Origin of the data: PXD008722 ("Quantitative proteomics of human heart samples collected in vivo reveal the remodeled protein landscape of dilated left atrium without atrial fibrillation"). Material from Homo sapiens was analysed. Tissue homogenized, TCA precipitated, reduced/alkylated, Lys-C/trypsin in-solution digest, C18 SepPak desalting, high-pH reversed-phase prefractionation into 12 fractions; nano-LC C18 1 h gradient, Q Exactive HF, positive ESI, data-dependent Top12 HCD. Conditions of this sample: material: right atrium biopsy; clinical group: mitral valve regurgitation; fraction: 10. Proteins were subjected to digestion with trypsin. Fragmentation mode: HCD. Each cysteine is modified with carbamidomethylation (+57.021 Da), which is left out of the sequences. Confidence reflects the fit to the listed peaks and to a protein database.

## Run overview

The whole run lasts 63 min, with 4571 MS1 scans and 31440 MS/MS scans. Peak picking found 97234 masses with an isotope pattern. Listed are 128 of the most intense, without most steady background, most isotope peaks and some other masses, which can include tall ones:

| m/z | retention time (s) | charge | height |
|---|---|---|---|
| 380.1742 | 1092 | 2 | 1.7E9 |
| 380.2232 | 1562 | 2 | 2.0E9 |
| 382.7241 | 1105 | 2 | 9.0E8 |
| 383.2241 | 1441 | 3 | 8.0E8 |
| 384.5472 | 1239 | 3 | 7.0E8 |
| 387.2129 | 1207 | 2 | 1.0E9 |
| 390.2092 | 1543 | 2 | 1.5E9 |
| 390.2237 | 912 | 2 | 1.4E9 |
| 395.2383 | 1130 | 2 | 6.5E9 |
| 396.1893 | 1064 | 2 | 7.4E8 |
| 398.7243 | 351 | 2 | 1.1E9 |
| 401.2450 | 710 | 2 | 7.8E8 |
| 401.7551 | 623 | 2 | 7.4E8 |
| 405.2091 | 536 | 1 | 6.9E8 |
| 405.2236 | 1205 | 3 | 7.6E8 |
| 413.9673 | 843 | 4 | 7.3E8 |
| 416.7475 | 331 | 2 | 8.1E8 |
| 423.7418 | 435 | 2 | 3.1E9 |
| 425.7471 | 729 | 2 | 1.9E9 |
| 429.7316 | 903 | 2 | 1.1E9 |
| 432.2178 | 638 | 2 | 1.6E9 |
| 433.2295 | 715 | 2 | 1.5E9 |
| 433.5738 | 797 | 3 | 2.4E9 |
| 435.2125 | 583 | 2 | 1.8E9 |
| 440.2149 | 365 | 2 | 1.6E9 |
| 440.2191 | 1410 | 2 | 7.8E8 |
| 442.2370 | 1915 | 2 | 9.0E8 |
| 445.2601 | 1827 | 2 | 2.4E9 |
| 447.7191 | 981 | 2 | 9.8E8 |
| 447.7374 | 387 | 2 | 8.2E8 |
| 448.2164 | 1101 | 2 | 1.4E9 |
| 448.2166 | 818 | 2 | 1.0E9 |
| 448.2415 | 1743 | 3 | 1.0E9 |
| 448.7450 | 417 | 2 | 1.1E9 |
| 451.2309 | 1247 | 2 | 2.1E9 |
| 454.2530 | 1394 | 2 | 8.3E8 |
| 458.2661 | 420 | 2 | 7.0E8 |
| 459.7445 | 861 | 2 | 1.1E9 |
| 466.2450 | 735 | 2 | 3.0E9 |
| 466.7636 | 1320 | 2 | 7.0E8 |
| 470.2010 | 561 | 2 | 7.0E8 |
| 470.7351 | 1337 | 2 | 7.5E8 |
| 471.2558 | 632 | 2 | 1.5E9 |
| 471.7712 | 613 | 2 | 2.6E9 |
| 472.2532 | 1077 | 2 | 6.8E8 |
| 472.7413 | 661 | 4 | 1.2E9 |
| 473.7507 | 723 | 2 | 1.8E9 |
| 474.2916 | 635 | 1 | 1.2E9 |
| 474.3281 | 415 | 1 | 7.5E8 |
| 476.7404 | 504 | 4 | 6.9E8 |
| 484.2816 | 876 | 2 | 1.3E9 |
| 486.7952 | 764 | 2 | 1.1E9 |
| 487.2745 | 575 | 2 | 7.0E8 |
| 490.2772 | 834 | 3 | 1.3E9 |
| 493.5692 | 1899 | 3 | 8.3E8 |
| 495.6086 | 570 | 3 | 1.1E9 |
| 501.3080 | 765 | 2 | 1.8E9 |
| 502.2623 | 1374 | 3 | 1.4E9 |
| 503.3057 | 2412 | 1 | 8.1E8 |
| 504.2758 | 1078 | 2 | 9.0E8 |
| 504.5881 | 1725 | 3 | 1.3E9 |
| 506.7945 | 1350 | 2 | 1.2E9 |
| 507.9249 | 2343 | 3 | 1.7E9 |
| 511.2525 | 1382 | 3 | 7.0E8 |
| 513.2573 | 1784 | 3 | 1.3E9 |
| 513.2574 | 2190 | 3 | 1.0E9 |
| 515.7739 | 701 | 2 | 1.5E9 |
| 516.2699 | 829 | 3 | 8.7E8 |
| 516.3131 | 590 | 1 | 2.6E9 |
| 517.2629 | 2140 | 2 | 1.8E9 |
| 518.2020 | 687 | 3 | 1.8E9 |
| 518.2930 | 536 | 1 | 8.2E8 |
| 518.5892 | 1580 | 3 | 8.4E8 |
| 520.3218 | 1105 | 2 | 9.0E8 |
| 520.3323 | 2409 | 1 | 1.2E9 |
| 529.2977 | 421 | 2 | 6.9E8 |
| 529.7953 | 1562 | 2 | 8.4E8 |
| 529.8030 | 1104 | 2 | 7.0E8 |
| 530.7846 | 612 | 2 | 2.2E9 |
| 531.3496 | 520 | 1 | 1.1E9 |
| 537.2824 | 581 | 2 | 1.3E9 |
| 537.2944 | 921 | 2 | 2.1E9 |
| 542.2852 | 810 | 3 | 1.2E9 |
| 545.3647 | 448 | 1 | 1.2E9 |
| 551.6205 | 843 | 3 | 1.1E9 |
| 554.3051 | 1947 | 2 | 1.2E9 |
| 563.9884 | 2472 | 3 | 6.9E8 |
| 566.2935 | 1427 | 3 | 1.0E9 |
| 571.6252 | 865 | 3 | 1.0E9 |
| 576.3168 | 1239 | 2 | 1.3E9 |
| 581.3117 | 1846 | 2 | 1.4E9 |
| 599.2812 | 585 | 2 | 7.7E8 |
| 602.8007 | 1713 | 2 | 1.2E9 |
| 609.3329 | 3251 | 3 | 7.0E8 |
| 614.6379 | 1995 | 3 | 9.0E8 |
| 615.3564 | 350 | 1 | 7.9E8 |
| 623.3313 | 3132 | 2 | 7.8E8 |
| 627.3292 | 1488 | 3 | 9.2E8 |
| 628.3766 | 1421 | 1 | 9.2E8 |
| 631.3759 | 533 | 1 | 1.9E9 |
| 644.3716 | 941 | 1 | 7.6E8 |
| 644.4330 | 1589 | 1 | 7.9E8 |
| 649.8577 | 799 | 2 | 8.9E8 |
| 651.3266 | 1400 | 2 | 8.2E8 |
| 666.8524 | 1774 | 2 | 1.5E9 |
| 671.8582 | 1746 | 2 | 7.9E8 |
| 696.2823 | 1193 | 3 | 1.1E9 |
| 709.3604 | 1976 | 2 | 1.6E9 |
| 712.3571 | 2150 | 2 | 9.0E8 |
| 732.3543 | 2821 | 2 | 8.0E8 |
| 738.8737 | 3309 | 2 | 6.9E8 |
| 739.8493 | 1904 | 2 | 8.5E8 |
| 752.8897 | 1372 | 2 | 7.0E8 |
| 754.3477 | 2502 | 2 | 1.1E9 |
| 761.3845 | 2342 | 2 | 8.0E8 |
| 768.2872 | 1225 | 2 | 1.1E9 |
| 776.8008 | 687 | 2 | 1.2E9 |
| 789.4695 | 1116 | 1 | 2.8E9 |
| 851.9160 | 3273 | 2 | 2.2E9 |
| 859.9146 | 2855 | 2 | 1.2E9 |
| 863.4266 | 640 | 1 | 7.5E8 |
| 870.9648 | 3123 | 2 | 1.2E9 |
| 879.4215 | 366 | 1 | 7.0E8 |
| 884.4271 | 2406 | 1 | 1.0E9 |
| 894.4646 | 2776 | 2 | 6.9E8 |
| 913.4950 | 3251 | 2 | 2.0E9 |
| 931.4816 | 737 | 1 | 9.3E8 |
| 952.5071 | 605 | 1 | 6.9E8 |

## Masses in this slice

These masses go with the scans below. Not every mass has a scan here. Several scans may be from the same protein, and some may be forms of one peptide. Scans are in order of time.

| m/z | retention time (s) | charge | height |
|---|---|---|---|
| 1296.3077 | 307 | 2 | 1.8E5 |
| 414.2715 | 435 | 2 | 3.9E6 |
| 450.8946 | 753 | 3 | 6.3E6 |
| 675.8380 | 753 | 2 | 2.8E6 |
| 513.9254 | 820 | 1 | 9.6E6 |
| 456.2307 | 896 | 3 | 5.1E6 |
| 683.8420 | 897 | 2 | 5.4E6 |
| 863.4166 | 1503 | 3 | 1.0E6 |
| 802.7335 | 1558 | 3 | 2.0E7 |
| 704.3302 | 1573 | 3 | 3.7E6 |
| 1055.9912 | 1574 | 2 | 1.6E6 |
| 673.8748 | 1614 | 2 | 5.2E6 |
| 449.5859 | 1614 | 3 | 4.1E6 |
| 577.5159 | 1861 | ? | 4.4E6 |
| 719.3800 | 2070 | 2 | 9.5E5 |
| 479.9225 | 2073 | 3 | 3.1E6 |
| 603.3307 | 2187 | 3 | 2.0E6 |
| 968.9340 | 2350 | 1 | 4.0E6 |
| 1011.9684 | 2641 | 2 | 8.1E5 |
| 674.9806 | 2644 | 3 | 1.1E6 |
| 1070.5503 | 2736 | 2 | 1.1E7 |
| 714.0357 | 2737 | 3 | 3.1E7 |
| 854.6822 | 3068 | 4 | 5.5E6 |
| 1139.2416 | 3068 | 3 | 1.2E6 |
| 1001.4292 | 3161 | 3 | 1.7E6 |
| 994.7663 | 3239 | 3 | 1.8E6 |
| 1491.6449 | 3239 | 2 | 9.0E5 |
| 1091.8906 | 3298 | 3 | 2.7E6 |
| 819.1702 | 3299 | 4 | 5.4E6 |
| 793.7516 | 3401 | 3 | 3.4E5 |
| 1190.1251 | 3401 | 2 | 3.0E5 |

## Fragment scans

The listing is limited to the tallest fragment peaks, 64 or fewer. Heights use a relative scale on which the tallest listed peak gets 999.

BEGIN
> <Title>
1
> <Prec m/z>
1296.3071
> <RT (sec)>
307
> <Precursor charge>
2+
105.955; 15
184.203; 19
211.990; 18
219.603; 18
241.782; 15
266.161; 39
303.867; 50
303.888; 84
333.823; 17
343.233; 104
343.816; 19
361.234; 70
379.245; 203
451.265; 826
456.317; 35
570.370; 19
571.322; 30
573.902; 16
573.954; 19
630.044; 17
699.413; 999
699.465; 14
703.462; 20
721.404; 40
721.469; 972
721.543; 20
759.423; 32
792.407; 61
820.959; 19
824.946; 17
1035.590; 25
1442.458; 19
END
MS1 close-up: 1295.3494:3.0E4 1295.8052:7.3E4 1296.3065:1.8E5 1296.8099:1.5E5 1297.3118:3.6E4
Leading candidate: no reliable match

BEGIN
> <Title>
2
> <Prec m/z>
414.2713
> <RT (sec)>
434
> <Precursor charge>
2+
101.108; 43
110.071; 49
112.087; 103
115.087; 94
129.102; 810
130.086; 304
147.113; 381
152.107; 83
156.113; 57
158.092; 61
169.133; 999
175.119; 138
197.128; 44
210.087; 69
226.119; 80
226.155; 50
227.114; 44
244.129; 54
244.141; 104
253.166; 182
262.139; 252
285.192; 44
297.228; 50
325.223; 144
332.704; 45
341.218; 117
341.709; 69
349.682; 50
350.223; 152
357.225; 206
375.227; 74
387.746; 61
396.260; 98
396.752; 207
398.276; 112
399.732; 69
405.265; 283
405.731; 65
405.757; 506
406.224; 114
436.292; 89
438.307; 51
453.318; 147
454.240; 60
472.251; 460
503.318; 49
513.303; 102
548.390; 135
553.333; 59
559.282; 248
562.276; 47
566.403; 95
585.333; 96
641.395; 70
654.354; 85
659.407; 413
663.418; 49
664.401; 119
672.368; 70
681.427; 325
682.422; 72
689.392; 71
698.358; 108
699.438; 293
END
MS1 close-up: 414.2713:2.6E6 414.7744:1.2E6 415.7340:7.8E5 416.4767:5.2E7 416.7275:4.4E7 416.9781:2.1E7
Leading candidate: KPVEVKK (prob. 0.60); alternatively KKPVEVK (prob. 0.25)
From: FACT complex subunit SSRP1 (SSRP1, Q08945), if the peptide is right
Assignments under the best match: 101.108 [a1], 129.102 [y1-H2O], 130.086 [y1-NH3], 147.113 [y1], 226.155 [b2], 297.228 [a3], 325.223 [b3], 332.704 [b6-NH3²⁺], 341.218 [b6²⁺], 341.709 [y6-NH3²⁺], 350.223 [y6²⁺], 405.265 [precursor-H2O²⁺], 405.757 [precursor-NH3²⁺], 503.318 [y4], 553.333 [b5], 663.418 [b6-H2O], 664.401 [b6-NH3], 681.427 [b6], 699.438 [y6]

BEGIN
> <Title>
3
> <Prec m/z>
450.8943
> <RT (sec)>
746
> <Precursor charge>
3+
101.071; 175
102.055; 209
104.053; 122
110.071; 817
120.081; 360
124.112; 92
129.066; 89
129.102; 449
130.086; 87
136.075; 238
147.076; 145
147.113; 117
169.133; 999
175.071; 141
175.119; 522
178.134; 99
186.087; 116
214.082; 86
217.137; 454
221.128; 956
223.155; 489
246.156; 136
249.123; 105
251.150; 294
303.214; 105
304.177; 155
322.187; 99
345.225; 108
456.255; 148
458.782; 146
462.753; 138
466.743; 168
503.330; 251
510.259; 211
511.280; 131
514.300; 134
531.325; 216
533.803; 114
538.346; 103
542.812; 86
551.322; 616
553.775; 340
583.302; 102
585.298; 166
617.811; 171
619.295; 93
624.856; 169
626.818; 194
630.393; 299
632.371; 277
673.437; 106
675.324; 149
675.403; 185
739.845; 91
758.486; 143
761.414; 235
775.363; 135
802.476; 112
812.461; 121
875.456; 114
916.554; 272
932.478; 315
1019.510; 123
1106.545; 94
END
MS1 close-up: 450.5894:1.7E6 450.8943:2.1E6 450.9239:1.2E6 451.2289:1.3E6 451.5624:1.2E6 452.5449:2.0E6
Leading candidate: LMSSGNEESLRK (prob. 0.99)
From: Carnitine O-palmitoyltransferase 2, mitochondrial (CPT2, P23786)
Assignments: 102.055 [E immonium], 104.053 [M immonium], 129.102 [y1-H2O], 130.086 [y1-NH3], 147.113 [y1], 217.137 [a2], 303.214 [y2], 466.743 [y8²⁺], 503.330 [y4], 510.259 [y9²⁺], 553.775 [y10²⁺], 619.295 [y11²⁺], 632.371 [y5], 761.414 [y6], 875.456 [y7], 932.478 [y8], 1019.510 [y9], 1106.545 [y10]

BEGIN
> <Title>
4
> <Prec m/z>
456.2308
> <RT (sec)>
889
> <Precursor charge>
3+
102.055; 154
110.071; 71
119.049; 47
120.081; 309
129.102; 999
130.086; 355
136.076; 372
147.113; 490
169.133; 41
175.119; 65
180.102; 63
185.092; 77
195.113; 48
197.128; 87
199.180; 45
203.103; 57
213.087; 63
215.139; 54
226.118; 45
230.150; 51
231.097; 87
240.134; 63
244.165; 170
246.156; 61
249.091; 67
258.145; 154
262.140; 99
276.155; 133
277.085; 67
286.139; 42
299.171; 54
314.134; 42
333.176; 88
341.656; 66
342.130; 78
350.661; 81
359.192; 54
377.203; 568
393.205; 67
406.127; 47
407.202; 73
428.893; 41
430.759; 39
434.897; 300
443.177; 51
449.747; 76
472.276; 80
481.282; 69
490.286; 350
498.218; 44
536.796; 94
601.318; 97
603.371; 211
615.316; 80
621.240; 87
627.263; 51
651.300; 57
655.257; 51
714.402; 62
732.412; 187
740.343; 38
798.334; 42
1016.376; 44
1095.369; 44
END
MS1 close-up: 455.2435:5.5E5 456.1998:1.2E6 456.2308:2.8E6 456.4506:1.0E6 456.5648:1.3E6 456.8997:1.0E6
Leading candidate: M[+15.9949]EETKELITEK (prob. 0.99)
From: Protein FAM210A (FAM210A, Q96ND0)
Assignments: 102.055 [E immonium], 129.102 [y1-H2O], 130.086 [y1-NH3], 147.113 [y1], 180.102 [y3-H2O²⁺], 197.128 [int. IT-H2O], 203.103 [int. ET-CO], 213.087 [b2-CH4SO], 215.139 [int. IT], 230.150 [int. TK], 231.097 [int. ET], 249.091 [a2], 258.145 [y2-H2O], 276.155 [y2], 277.085 [b2], 342.130 [b3-CH4SO], 359.192 [y3-H2O], 377.203 [y3], 406.127 [b3], 430.759 [y7²⁺], 434.897 [precursor-CH4SO³⁺], 443.177 [b4-CH4SO], 472.276 [y4-H2O], 481.282 [y8²⁺], 490.286 [y4], 536.796 [y9-H2O²⁺], 601.318 [y10-H2O²⁺], 603.371 [y5], 714.402 [y6-H2O], 732.412 [y6]

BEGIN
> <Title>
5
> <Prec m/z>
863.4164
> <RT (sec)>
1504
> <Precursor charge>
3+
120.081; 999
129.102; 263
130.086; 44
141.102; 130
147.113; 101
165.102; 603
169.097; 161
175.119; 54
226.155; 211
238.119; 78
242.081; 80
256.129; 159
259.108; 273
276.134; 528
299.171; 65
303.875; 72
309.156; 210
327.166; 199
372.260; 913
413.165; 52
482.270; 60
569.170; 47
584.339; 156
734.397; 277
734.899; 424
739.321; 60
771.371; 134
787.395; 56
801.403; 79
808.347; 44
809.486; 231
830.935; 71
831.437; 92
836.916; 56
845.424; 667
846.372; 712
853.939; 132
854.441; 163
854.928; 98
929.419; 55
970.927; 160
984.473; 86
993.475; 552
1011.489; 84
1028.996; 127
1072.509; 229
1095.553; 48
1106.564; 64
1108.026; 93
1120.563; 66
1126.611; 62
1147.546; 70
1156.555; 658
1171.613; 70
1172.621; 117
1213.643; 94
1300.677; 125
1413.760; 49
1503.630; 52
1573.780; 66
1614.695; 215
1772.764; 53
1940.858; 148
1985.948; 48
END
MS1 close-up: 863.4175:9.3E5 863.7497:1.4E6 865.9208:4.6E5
Leading candidate: FQPASAPAEDCISSSTEPKPDPKK with an M+1 precursor (prob. 0.99)
From: Cytoskeleton-associated protein 5 (CKAP5, Q14008)
Assignments: 120.081 [F immonium], 129.102 [y1-H2O], 130.086 [y1-NH3], 141.102 [int. PA-CO], 147.113 [y1], 169.097 [int. PA], 226.155 [int. PK], 238.119 [int. PAS-H2O], 256.129 [int. PAS], 259.108 [b2-NH3], 276.134 [b2], 327.166 [int. PASA], 372.260 [y3], 413.165 [int. PAED], 584.339 [y5], 771.371 [y22³⁺], 787.395 [y14²⁺], 809.486 [y7], 984.473 [y18-H2O²⁺], 993.475 [y18²⁺], 1028.996 [y19²⁺], 1072.509 [y20²⁺], 1108.026 [y21²⁺], 1126.611 [y10], 1147.546 [y22-H2O²⁺], 1156.555 [y22²⁺], 1213.643 [y11], 1300.677 [y12], 1413.760 [y13], 1573.780 [y14], 1985.948 [y18]

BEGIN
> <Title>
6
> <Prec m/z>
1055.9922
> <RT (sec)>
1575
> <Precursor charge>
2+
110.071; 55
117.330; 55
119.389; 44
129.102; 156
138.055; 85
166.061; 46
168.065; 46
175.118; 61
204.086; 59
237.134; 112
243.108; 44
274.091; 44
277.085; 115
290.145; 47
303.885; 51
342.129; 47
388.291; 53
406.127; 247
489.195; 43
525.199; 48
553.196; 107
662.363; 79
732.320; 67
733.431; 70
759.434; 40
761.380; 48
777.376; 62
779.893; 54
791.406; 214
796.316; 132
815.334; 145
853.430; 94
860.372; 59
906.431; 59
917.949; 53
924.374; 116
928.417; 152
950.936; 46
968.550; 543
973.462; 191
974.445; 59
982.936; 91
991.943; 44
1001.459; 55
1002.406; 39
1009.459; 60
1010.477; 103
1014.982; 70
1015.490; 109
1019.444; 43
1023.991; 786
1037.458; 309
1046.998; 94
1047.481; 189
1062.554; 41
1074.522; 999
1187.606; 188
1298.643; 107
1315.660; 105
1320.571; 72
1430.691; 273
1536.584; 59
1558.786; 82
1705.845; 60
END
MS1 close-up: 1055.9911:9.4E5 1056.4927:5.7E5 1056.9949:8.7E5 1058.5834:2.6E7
Leading candidate: M[+15.9949]EEFKDQLPADECNKLK (prob. 0.99)
From: Stress-70 protein, mitochondrial (HSPA9, P38646)
Assignments: 129.102 [y1-H2O], 277.085 [b2], 342.129 [b3-CH4SO], 388.291 [y3], 406.127 [b3], 489.195 [b4-CH4SO], 525.199 [a4], 553.196 [b4], 662.363 [y5], 732.320 [b6-CH4SO], 779.893 [y13²⁺], 791.406 [y6], 796.316 [b6], 853.430 [y14²⁺], 860.372 [b7-CH4SO], 906.431 [y7], 917.949 [y15²⁺], 924.374 [b7], 973.462 [y16-H2O²⁺], 982.936 [b16²⁺], 1009.459 [a8], 1019.444 [b8-H2O], 1023.991 [precursor-CH4SO²⁺], 1037.458 [b8], 1047.481 [precursor-NH3²⁺], 1074.522 [y9], 1187.606 [y10], 1298.643 [y11-NH3], 1315.660 [y11], 1320.571 [b11], 1430.691 [y12], 1558.786 [y13], 1705.845 [y14]

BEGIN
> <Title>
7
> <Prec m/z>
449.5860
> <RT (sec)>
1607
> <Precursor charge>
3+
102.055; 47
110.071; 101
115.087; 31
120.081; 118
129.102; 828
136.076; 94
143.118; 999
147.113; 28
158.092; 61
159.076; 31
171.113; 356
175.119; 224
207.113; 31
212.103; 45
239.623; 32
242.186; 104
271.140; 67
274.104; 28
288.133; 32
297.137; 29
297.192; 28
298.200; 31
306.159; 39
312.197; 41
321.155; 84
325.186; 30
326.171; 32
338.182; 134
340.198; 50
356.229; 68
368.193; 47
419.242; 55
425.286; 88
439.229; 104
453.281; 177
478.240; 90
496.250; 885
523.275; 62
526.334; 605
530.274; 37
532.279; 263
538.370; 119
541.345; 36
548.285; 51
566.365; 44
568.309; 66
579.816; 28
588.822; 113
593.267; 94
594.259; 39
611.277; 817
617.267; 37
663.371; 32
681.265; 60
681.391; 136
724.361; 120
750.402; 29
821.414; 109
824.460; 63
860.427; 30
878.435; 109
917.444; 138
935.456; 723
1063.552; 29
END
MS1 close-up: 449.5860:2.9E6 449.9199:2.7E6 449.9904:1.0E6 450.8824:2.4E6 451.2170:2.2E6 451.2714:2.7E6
Leading candidate: AVLKGGPLDGTYR (prob. 0.99)
From: Carbonic anhydrase 2 (CA2, P00918)
Assignments: 136.076 [Y immonium], 143.118 [a2], 158.092 [y1-NH3], 159.076 [int. GT], 171.113 [b2], 175.119 [y1], 212.103 [int. GGP], 239.623 [y4-H2O²⁺], 242.186 [int. LK], 274.104 [int. DGT], 297.137 [y5-H2O²⁺], 312.197 [b7²⁺], 321.155 [y2-NH3], 325.186 [int. GGPL], 326.171 [int. PLD], 338.182 [y2], 340.198 [int. KGGP], 356.229 [int. LKGG], 439.229 [y3], 478.240 [y4-H2O], 496.250 [y4], 523.275 [y10-H2O²⁺], 526.334 [b6], 532.279 [y10²⁺], 579.816 [y11-H2O²⁺], 588.822 [y11²⁺], 593.267 [y5-H2O], 611.277 [y5], 724.361 [y6], 821.414 [y7], 860.427 [y8-H2O], 878.435 [y8], 917.444 [y9-H2O], 935.456 [y9], 1063.552 [y10]

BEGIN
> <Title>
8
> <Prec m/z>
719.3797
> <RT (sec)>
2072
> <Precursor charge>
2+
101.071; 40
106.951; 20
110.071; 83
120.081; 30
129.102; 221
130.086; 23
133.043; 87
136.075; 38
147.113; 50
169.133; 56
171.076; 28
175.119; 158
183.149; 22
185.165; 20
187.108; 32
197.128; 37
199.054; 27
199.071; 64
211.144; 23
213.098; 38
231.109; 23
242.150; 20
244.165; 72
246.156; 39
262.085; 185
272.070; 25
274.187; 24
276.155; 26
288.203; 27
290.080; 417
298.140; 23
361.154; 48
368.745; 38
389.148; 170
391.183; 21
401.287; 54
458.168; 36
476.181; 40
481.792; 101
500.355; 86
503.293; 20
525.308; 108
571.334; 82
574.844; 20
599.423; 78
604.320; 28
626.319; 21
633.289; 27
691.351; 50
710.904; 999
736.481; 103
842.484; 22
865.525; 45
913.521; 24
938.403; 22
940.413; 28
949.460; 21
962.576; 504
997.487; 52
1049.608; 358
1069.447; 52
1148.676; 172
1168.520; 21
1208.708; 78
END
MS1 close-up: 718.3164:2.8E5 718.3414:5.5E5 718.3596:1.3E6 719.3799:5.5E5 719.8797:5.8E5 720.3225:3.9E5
Leading candidate: CEVSPEHVVLLR (prob. 0.99)
From: Protein cordon-bleu (COBL, O75128)
Assignments: 110.071 [H immonium], 133.043 [a1], 175.119 [y1], 187.108 [int. VS], 262.085 [a2], 272.070 [b2-H2O], 288.203 [y2], 290.080 [b2], 361.154 [a3], 368.745 [y6²⁺], 389.148 [b3], 401.287 [y3], 458.168 [b4-H2O], 476.181 [b4], 481.792 [y8²⁺], 500.355 [y4], 525.308 [y9²⁺], 574.844 [y10²⁺], 599.423 [y5], 736.481 [y6], 865.525 [y7], 938.403 [b8], 962.576 [y8], 1049.608 [y9], 1148.676 [y10]

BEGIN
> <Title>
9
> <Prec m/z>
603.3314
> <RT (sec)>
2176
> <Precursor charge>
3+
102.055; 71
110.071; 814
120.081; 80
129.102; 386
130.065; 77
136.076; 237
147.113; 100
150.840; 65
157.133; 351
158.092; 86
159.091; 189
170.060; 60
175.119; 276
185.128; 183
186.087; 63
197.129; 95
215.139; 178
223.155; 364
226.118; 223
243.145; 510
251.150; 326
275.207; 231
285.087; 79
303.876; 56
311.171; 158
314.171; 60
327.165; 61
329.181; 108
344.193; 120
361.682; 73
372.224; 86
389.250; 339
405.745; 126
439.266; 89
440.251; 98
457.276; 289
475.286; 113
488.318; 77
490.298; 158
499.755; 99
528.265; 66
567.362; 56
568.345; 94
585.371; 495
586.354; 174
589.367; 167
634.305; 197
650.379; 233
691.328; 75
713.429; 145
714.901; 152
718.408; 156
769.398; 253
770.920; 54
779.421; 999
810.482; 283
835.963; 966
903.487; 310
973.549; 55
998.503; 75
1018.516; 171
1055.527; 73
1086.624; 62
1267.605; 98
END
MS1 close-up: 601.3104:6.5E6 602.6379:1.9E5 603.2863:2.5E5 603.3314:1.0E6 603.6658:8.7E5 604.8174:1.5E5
Leading candidate: HLEEGRLYPPLNTIR (prob. 0.99)
From: NADP-dependent malic enzyme (ME1, P48163)
Assignments: 102.055 [E immonium], 110.071 [H immonium], 136.076 [Y immonium], 158.092 [y1-NH3], 175.119 [y1], 197.129 [int. TI-H2O], 215.139 [int. TI], 223.155 [a2], 243.145 [y4-H2O²⁺], 251.150 [b2], 311.171 [int. LNT-H2O], 329.181 [int. LNT], 361.682 [b6²⁺], 372.224 [y3-NH3], 389.250 [y3], 405.745 [y7²⁺], 499.755 [b8²⁺], 650.379 [y11²⁺], 713.429 [y6], 714.901 [y12²⁺], 779.421 [y13²⁺], 810.482 [y7], 835.963 [y14²⁺], 973.549 [y8], 998.503 [b8], 1086.624 [y9]

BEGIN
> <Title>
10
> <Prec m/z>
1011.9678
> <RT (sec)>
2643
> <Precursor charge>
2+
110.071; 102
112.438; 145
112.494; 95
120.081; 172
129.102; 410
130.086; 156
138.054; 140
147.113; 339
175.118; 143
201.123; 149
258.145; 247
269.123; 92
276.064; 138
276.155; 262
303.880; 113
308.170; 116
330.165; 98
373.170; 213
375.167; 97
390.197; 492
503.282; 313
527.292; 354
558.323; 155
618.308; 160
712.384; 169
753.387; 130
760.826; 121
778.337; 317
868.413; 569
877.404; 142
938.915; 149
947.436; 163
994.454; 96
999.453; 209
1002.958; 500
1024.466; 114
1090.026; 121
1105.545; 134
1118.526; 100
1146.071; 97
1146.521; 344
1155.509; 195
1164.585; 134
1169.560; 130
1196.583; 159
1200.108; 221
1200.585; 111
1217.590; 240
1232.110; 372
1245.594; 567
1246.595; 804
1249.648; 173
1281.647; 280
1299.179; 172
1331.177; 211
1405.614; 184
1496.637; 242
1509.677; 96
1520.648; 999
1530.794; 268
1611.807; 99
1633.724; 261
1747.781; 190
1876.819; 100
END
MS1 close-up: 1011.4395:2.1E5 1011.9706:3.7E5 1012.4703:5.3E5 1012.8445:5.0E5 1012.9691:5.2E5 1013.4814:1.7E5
Leading candidate: ERIQPEDMFVCDINEK (prob. 0.99)
From: Methylthioribulose-1-phosphate dehydratase (APIP, Q96GX9)
Assignments: 120.081 [F immonium], 129.102 [y1-H2O], 130.086 [y1-NH3], 147.113 [y1], 258.145 [y2-H2O], 269.123 [b2-NH3], 276.064 [int. CD], 276.155 [y2], 373.170 [y3-NH3], 390.197 [y3], 503.282 [y4], 527.292 [b4], 618.308 [y5], 753.387 [b6], 760.826 [b12²⁺], 778.337 [y6], 868.413 [b7], 877.404 [y7], 938.915 [b15²⁺], 947.436 [y15²⁺], 999.453 [b8], 1002.958 [precursor-H2O²⁺], 1024.466 [y8], 1118.526 [a9], 1146.521 [b9], 1155.509 [y9], 1217.590 [a10], 1245.594 [b10], 1246.595 [b10+i], 1405.614 [b11], 1496.637 [y12], 1520.648 [b12], 1633.724 [b13], 1747.781 [b14], 1876.819 [b15]

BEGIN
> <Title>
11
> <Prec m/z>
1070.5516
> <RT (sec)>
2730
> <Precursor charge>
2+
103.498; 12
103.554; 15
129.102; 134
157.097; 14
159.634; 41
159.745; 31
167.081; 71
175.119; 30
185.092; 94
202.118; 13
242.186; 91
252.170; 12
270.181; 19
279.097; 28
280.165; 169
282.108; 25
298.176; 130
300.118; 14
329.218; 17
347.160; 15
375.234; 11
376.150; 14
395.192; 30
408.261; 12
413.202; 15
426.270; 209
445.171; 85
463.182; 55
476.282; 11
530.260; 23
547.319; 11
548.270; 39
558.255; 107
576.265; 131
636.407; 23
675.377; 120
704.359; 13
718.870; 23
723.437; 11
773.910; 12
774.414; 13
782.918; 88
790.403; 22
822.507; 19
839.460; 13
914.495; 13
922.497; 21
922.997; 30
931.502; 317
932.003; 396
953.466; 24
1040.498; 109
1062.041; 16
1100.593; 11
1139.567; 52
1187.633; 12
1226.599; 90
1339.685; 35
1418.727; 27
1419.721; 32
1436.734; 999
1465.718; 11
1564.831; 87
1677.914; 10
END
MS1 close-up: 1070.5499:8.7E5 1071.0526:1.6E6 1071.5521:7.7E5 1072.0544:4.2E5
Leading candidate: YDPSLKPLSVSYDQATSLR (prob. 0.99)
From: Carbonic anhydrase 2 (CA2, P00918)
Assignments: 157.097 [int. PS-CO], 167.081 [int. PS-H2O], 175.119 [y1], 185.092 [int. PS], 242.186 [int. LK], 279.097 [b2], 280.165 [int. PSL-H2O], 282.108 [int. DPS-H2O], 298.176 [int. PSL], 300.118 [int. DPS], 329.218 [int. SLK], 375.234 [y3], 376.150 [b3], 413.202 [int. DPSL], 426.270 [int. PSLK], 445.171 [b4-H2O], 463.182 [b4], 476.282 [y4], 547.319 [y5], 548.270 [a5], 558.255 [b5-H2O], 576.265 [b5], 636.407 [int. PSLKPL], 675.377 [y6], 704.359 [b6], 718.870 [y13²⁺], 773.910 [y14-H2O²⁺], 774.414 [y14-H2O²⁺+i], 782.918 [y14²⁺], 790.403 [y7], 839.460 [y15²⁺], 914.495 [b8], 922.497 [y17-H2O²⁺], 922.997 [y17-NH3²⁺], 931.502 [y17²⁺], 932.003 [y17²⁺+i], 953.466 [y8], 1040.498 [y9], 1062.041 [precursor-NH3²⁺], 1100.593 [b10], 1139.567 [y10], 1187.633 [b11], 1226.599 [y11], 1339.685 [y12], 1418.727 [y13-H2O], 1419.721 [y13-NH3], 1436.734 [y13], 1465.718 [b13], 1564.831 [y14], 1677.914 [y15]

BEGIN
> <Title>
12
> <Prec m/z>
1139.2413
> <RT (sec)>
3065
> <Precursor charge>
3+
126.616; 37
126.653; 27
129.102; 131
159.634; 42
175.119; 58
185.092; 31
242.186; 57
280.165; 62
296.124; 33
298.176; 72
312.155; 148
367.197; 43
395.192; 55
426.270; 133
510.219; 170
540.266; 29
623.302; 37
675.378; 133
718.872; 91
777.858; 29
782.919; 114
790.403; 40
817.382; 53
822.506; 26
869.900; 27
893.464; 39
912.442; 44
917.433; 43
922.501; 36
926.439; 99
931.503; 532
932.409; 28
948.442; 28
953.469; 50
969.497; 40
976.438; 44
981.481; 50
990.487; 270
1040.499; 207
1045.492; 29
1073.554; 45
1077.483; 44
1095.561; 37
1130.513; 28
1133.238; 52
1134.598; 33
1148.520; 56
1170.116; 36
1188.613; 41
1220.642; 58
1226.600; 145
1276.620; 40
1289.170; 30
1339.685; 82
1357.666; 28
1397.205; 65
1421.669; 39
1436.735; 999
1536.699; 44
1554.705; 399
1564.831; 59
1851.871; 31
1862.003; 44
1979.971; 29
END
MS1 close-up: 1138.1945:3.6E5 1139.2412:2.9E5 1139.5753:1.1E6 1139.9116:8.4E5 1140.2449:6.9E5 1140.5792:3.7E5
Compared with scan 11, this peptide measures about 1275.61 Da heavier. Recurring here: that scan's y9, y11, y12, y13, y13²⁺, y14, y14²⁺ and y17²⁺. Moved by the same mass: that scan's b2 to 1554.705 (b14 here), b5 to 1851.871 (b17 here), b6 to 1979.971 (b18 here).
Leading candidate: [-17.0265]-QSPVDIDTHTAKYDPSLKPLSVSYDQATSLR (prob. 0.99)
From: Carbonic anhydrase 2 (CA2, P00918)
Assignments: 175.119 [y1], 185.092 [int. SP], 242.186 [int. LK], 280.165 [int. PSL-H2O], 296.124 [b3], 298.176 [int. PSL], 312.155 [int. PVD], 367.197 [a4], 395.192 [b4], 426.270 [int. PSLK], 510.219 [b5], 540.266 [int. PVDID], 623.302 [b6], 675.378 [y6], 718.872 [y13²⁺], 777.858 [b14²⁺], 782.919 [y14²⁺], 790.403 [y7], 817.382 [b15-H2O²⁺], 869.900 [b16²⁺], 917.433 [b17-H2O²⁺], 922.501 [y17-H2O²⁺], 926.439 [b17²⁺], 931.503 [y17²⁺], 948.442 [a9], 953.469 [y8], 976.438 [b9], 981.481 [b18-H2O²⁺], 990.487 [b18²⁺], 1040.499 [y9], 1077.483 [b10], 1095.561 [b20²⁺], 1130.513 [b11-H2O], 1133.238 [precursor-H2O³⁺], 1134.598 [y20²⁺], 1148.520 [b11], 1170.116 [y21²⁺], 1188.613 [b22²⁺], 1220.642 [y22²⁺], 1226.600 [y11], 1276.620 [b12], 1289.170 [y23²⁺], 1339.685 [y12], 1397.205 [y25²⁺], 1421.669 [b13-H2O], 1436.735 [y13], 1536.699 [b14-H2O], 1554.705 [b14], 1564.831 [y14], 1851.871 [b17], 1862.003 [y17], 1979.971 [b18]

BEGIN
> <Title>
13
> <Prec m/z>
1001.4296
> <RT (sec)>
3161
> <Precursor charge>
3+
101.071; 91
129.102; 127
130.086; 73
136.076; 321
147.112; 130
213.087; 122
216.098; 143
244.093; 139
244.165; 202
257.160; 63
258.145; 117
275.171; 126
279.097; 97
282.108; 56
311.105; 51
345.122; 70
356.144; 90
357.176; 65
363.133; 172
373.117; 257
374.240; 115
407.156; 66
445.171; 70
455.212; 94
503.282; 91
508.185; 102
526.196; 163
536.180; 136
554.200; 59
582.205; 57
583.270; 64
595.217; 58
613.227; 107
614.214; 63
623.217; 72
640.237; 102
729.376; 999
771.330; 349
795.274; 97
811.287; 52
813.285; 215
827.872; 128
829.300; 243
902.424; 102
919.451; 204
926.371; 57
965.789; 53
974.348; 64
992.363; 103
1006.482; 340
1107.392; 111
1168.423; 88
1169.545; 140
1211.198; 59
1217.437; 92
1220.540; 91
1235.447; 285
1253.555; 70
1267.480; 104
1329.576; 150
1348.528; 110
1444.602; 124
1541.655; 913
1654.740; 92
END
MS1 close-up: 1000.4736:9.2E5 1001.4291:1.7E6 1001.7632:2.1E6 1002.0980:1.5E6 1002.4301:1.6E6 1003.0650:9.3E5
Leading candidate: SQM[+15.9949]YSTDYDQILPDCYSW[+3.9949]PEEVQK (prob. 0.90)
From: NADP-dependent malic enzyme (ME1, P48163)
Assignments: 101.071 [Q immonium], 129.102 [y1-H2O], 130.086 [y1-NH3], 136.076 [Y immonium], 147.112 [y1], 213.087 [int. PD], 216.098 [b2], 244.093 [int. DQ], 257.160 [y2-H2O], 258.145 [y2-NH3], 275.171 [y2], 279.097 [int. DY], 311.105 [int. M[+15.9949]Y], 345.122 [b3-H2O], 356.144 [int. PEE], 357.176 [int. DQI], 363.133 [b3], 373.117 [int. PDC], 374.240 [y3], 407.156 [int. YDQ], 455.212 [int. PEEV], 503.282 [y4], 508.185 [b4-H2O], 526.196 [b4], 536.180 [int. PDCY], 583.270 [int. PEEVQ], 595.217 [b5-H2O], 613.227 [b5], 729.376 [y6], 771.330 [y12²⁺], 811.287 [b7-H2O], 813.285 [int. PDCYSW[+3.9949]], 827.872 [y13²⁺], 829.300 [b7], 902.424 [y7-NH3], 919.451 [y7], 974.348 [b8-H2O], 992.363 [b8], 1006.482 [y8], 1107.392 [b9], 1169.545 [y9], 1217.437 [b10-H2O], 1235.447 [b10], 1329.576 [y10], 1348.528 [b11], 1444.602 [y11], 1541.655 [y12], 1654.740 [y13]

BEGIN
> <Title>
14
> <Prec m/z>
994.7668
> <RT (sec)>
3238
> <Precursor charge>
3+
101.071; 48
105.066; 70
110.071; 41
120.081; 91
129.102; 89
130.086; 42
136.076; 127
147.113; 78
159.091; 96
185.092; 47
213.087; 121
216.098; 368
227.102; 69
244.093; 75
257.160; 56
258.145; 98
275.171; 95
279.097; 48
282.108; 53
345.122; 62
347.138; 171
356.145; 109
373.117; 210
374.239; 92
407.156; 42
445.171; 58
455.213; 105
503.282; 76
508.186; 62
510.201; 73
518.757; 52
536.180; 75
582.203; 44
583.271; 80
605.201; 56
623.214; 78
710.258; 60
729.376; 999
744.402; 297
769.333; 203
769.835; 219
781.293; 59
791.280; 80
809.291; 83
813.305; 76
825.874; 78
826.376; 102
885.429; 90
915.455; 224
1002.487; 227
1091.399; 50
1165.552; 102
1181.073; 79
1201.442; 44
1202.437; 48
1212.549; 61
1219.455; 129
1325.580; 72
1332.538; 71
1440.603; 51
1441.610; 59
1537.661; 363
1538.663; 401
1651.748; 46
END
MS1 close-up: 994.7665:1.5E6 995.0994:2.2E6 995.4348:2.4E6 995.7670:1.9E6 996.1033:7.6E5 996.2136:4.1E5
Relative to scan 13, the neutral mass is about 19.99 Da lighter. Recurring here: that scan's b2, y1, y2, y3, y4 and y6.
Leading candidate: SQMYSTDYDQILPDCYSWPEEVQK (prob. 0.99)
From: NADP-dependent malic enzyme (ME1, P48163)
Assignments: 101.071 [Q immonium], 129.102 [y1-H2O], 130.086 [y1-NH3], 136.076 [Y immonium], 147.113 [y1], 159.091 [W immonium], 185.092 [int. PD-CO], 213.087 [int. PD], 216.098 [b2], 227.102 [int. PE], 244.093 [int. DQ], 257.160 [y2-H2O], 258.145 [y2-NH3], 275.171 [y2], 279.097 [int. DY], 347.138 [b3], 356.145 [int. PEE], 373.117 [int. PDC], 374.239 [y3], 407.156 [int. YDQ], 455.213 [int. PEEV], 503.282 [y4], 510.201 [b4], 536.180 [int. PDCY], 583.271 [int. PEEVQ], 623.214 [int. PDCYS], 729.376 [y6], 769.333 [y12²⁺], 769.835 [y12²⁺+i], 809.291 [int. PDCYSW], 813.305 [b7], 825.874 [y13²⁺], 826.376 [y13²⁺+i], 915.455 [y7], 1002.487 [y8], 1091.399 [b9], 1165.552 [y9], 1201.442 [b10-H2O], 1202.437 [b10-NH3], 1219.455 [b10], 1325.580 [y10], 1332.538 [b11], 1440.603 [y11], 1441.610 [y11+i], 1537.661 [y12], 1538.663 [y12+i]

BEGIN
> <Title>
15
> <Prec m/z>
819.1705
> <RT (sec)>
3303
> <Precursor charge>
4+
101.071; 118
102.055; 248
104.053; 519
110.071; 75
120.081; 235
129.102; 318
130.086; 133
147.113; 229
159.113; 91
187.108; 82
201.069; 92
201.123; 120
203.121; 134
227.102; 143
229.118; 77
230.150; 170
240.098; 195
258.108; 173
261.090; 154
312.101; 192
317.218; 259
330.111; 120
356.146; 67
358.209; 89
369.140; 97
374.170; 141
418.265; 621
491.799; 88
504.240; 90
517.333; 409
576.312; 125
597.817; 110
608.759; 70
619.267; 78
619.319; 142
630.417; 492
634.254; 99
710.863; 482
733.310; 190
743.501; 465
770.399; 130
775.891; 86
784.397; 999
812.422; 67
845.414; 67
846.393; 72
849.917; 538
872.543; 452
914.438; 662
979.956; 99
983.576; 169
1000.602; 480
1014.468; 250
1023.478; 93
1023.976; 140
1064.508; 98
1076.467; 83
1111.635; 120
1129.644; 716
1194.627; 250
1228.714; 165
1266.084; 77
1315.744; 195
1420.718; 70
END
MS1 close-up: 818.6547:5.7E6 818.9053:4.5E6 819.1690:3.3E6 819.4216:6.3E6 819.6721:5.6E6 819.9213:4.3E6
Leading candidate: TKQFAPIHAEAPEFMEMSVEQEILVTGIK (prob. 0.99)
From: ATP synthase F(1) complex subunit beta, mitochondrial (ATP5F1B, P06576)
Assignments: 101.071 [Q immonium], 102.055 [E immonium], 104.053 [M immonium], 110.071 [H immonium], 120.081 [F immonium], 129.102 [y1-H2O], 130.086 [y1-NH3], 147.113 [y1], 159.113 [y3²⁺], 187.108 [int. SV], 201.123 [y4-NH3²⁺], 227.102 [int. PE], 229.118 [int. VE], 230.150 [b2], 240.098 [int. EQ-H2O], 258.108 [int. EQ], 261.090 [int. ME], 317.218 [y3], 358.209 [b3], 374.170 [int. PEF], 418.265 [y4], 491.799 [y9-H2O²⁺], 517.333 [y5], 576.312 [b5], 597.817 [b11²⁺], 619.319 [int. PIHAEA], 630.417 [y6], 634.254 [int. PEFME], 710.863 [b13²⁺], 743.501 [y7], 775.891 [b14-NH3²⁺], 784.397 [b14²⁺], 849.917 [b15²⁺], 872.543 [y8], 914.438 [b16²⁺], 979.956 [b17²⁺], 983.576 [y9-NH3], 1000.602 [y9], 1014.468 [b18-H2O²⁺], 1023.478 [b18²⁺], 1023.976 [b18²⁺+i], 1111.635 [y10-H2O], 1129.644 [y10], 1194.627 [b11], 1228.714 [y11], 1266.084 [b22²⁺], 1315.744 [y12], 1420.718 [b13]
Probably mixed in: MVSLLQEKNDLQLQVQAEQDNLNDAEER (4+), giving 504.240 [y4], 619.267 [y5], 733.310 [y6], 846.393 [y7]

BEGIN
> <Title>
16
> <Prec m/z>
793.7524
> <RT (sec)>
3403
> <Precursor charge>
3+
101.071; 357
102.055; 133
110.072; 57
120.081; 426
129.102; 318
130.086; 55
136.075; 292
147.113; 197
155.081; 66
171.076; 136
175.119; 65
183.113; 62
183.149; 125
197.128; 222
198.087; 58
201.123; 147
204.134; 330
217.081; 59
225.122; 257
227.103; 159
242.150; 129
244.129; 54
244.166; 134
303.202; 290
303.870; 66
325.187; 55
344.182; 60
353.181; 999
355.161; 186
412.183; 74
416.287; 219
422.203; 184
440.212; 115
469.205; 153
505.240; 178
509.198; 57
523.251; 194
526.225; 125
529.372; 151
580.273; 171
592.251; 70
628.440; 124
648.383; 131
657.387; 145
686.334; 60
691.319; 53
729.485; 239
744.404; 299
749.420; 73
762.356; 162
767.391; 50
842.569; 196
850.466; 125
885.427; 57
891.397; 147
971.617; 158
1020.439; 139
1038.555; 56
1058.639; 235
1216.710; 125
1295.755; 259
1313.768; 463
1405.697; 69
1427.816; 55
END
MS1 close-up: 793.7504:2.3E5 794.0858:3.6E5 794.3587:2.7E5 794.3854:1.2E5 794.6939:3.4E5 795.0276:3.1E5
Leading candidate: [-17.0265]-QLQSTGPEQNPGTSELTVLLVGK (prob. 0.99)
From: GTPase IMAP family member 8 (GIMAP8, Q8ND71)
Assignments: 101.071 [Q immonium], 102.055 [E immonium], 129.102 [y1-H2O], 130.086 [y1-NH3], 147.113 [y1], 155.081 [int. GP], 183.113 [int. TV-H2O], 197.128 [a2], 201.123 [int. TV], 204.134 [y2], 217.081 [int. SE], 225.122 [b2], 227.103 [int. PE], 242.150 [int. LQ], 303.202 [y3], 325.187 [a3], 344.182 [int. ELT], 353.181 [b3], 355.161 [int. PEQ], 412.183 [int. GPEQ], 416.287 [y4], 422.203 [b4-H2O], 440.212 [b4], 469.205 [int. PEQN], 523.251 [b5-H2O], 529.372 [y5], 580.273 [b6-H2O], 628.440 [y6], 648.383 [y13-H2O²⁺], 657.387 [y13²⁺], 729.485 [y7], 842.569 [y8], 971.617 [y9], 1058.639 [y10], 1216.710 [y12], 1295.755 [y13-H2O], 1313.768 [y13], 1427.816 [y14]

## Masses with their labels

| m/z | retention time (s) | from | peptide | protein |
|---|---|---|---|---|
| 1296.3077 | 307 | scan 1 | not assigned | - |
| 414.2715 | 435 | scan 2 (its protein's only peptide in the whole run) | KPVEVKK (uncertain) | SSRP1, if the peptide is right (rests on one peptide) |
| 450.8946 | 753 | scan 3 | LMSSGNEESLRK | CPT2 |
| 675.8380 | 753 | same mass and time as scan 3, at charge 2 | LMSSGNEESLRK | CPT2 |
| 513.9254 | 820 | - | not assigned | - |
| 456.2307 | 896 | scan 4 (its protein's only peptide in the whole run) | M[+15.9949]EETKELITEK | FAM210A (rests on one peptide) |
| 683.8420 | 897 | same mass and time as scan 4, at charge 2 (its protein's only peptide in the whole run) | M[+15.9949]EETKELITEK | FAM210A (rests on one peptide) |
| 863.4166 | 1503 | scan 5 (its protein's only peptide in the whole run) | FQPASAPAEDCISSSTEPKPDPKK with an M+1 precursor | CKAP5 (rests on one peptide) |
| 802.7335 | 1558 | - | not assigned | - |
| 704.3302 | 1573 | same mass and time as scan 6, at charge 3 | M[+15.9949]EEFKDQLPADECNKLK | HSPA9 |
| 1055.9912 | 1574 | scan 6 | M[+15.9949]EEFKDQLPADECNKLK | HSPA9 |
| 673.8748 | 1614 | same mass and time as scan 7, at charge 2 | AVLKGGPLDGTYR | CA2 |
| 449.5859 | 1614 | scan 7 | AVLKGGPLDGTYR | CA2 |
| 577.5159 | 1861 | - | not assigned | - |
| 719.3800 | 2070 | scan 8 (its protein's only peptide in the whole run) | CEVSPEHVVLLR | COBL (rests on one peptide) |
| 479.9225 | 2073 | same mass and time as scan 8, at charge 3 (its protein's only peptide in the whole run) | CEVSPEHVVLLR | COBL (rests on one peptide) |
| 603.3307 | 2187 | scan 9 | HLEEGRLYPPLNTIR | ME1 |
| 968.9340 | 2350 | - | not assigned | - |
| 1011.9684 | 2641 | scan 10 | ERIQPEDMFVCDINEK | APIP |
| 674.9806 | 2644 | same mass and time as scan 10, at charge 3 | ERIQPEDMFVCDINEK | APIP |
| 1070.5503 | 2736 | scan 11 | YDPSLKPLSVSYDQATSLR | CA2 |
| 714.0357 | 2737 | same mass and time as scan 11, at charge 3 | YDPSLKPLSVSYDQATSLR | CA2 |
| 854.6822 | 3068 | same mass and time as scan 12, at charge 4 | [-17.0265]-QSPVDIDTHTAKYDPSLKPLSVSYDQATSLR | CA2 |
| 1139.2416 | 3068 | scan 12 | [-17.0265]-QSPVDIDTHTAKYDPSLKPLSVSYDQATSLR | CA2 |
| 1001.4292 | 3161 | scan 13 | SQM[+15.9949]YSTDYDQILPDCYSW[+3.9949]PEEVQK | ME1 |
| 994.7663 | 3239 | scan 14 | SQMYSTDYDQILPDCYSWPEEVQK | ME1 |
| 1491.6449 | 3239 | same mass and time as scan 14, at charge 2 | SQMYSTDYDQILPDCYSWPEEVQK | ME1 |
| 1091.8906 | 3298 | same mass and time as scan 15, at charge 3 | TKQFAPIHAEAPEFMEMSVEQEILVTGIK | ATP5F1B |
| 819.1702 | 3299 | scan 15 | TKQFAPIHAEAPEFMEMSVEQEILVTGIK | ATP5F1B |
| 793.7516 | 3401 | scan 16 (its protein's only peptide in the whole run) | [-17.0265]-QLQSTGPEQNPGTSELTVLLVGK | GIMAP8 (rests on one peptide) |
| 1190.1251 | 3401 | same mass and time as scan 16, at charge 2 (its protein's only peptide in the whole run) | [-17.0265]-QLQSTGPEQNPGTSELTVLLVGK | GIMAP8 (rests on one peptide) |

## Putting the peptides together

- Scans 7, 11 and 12: 3 peptides of Carbonic anhydrase 2 (CA2, P00918). These scans cover residues 28-58 and 77-89 of its 260 residues.
- Scans 9, 13 and 14: 2 peptides of NADP-dependent malic enzyme (ME1, P48163). These scans cover residues 493-507 and 542-565 of its 572 residues.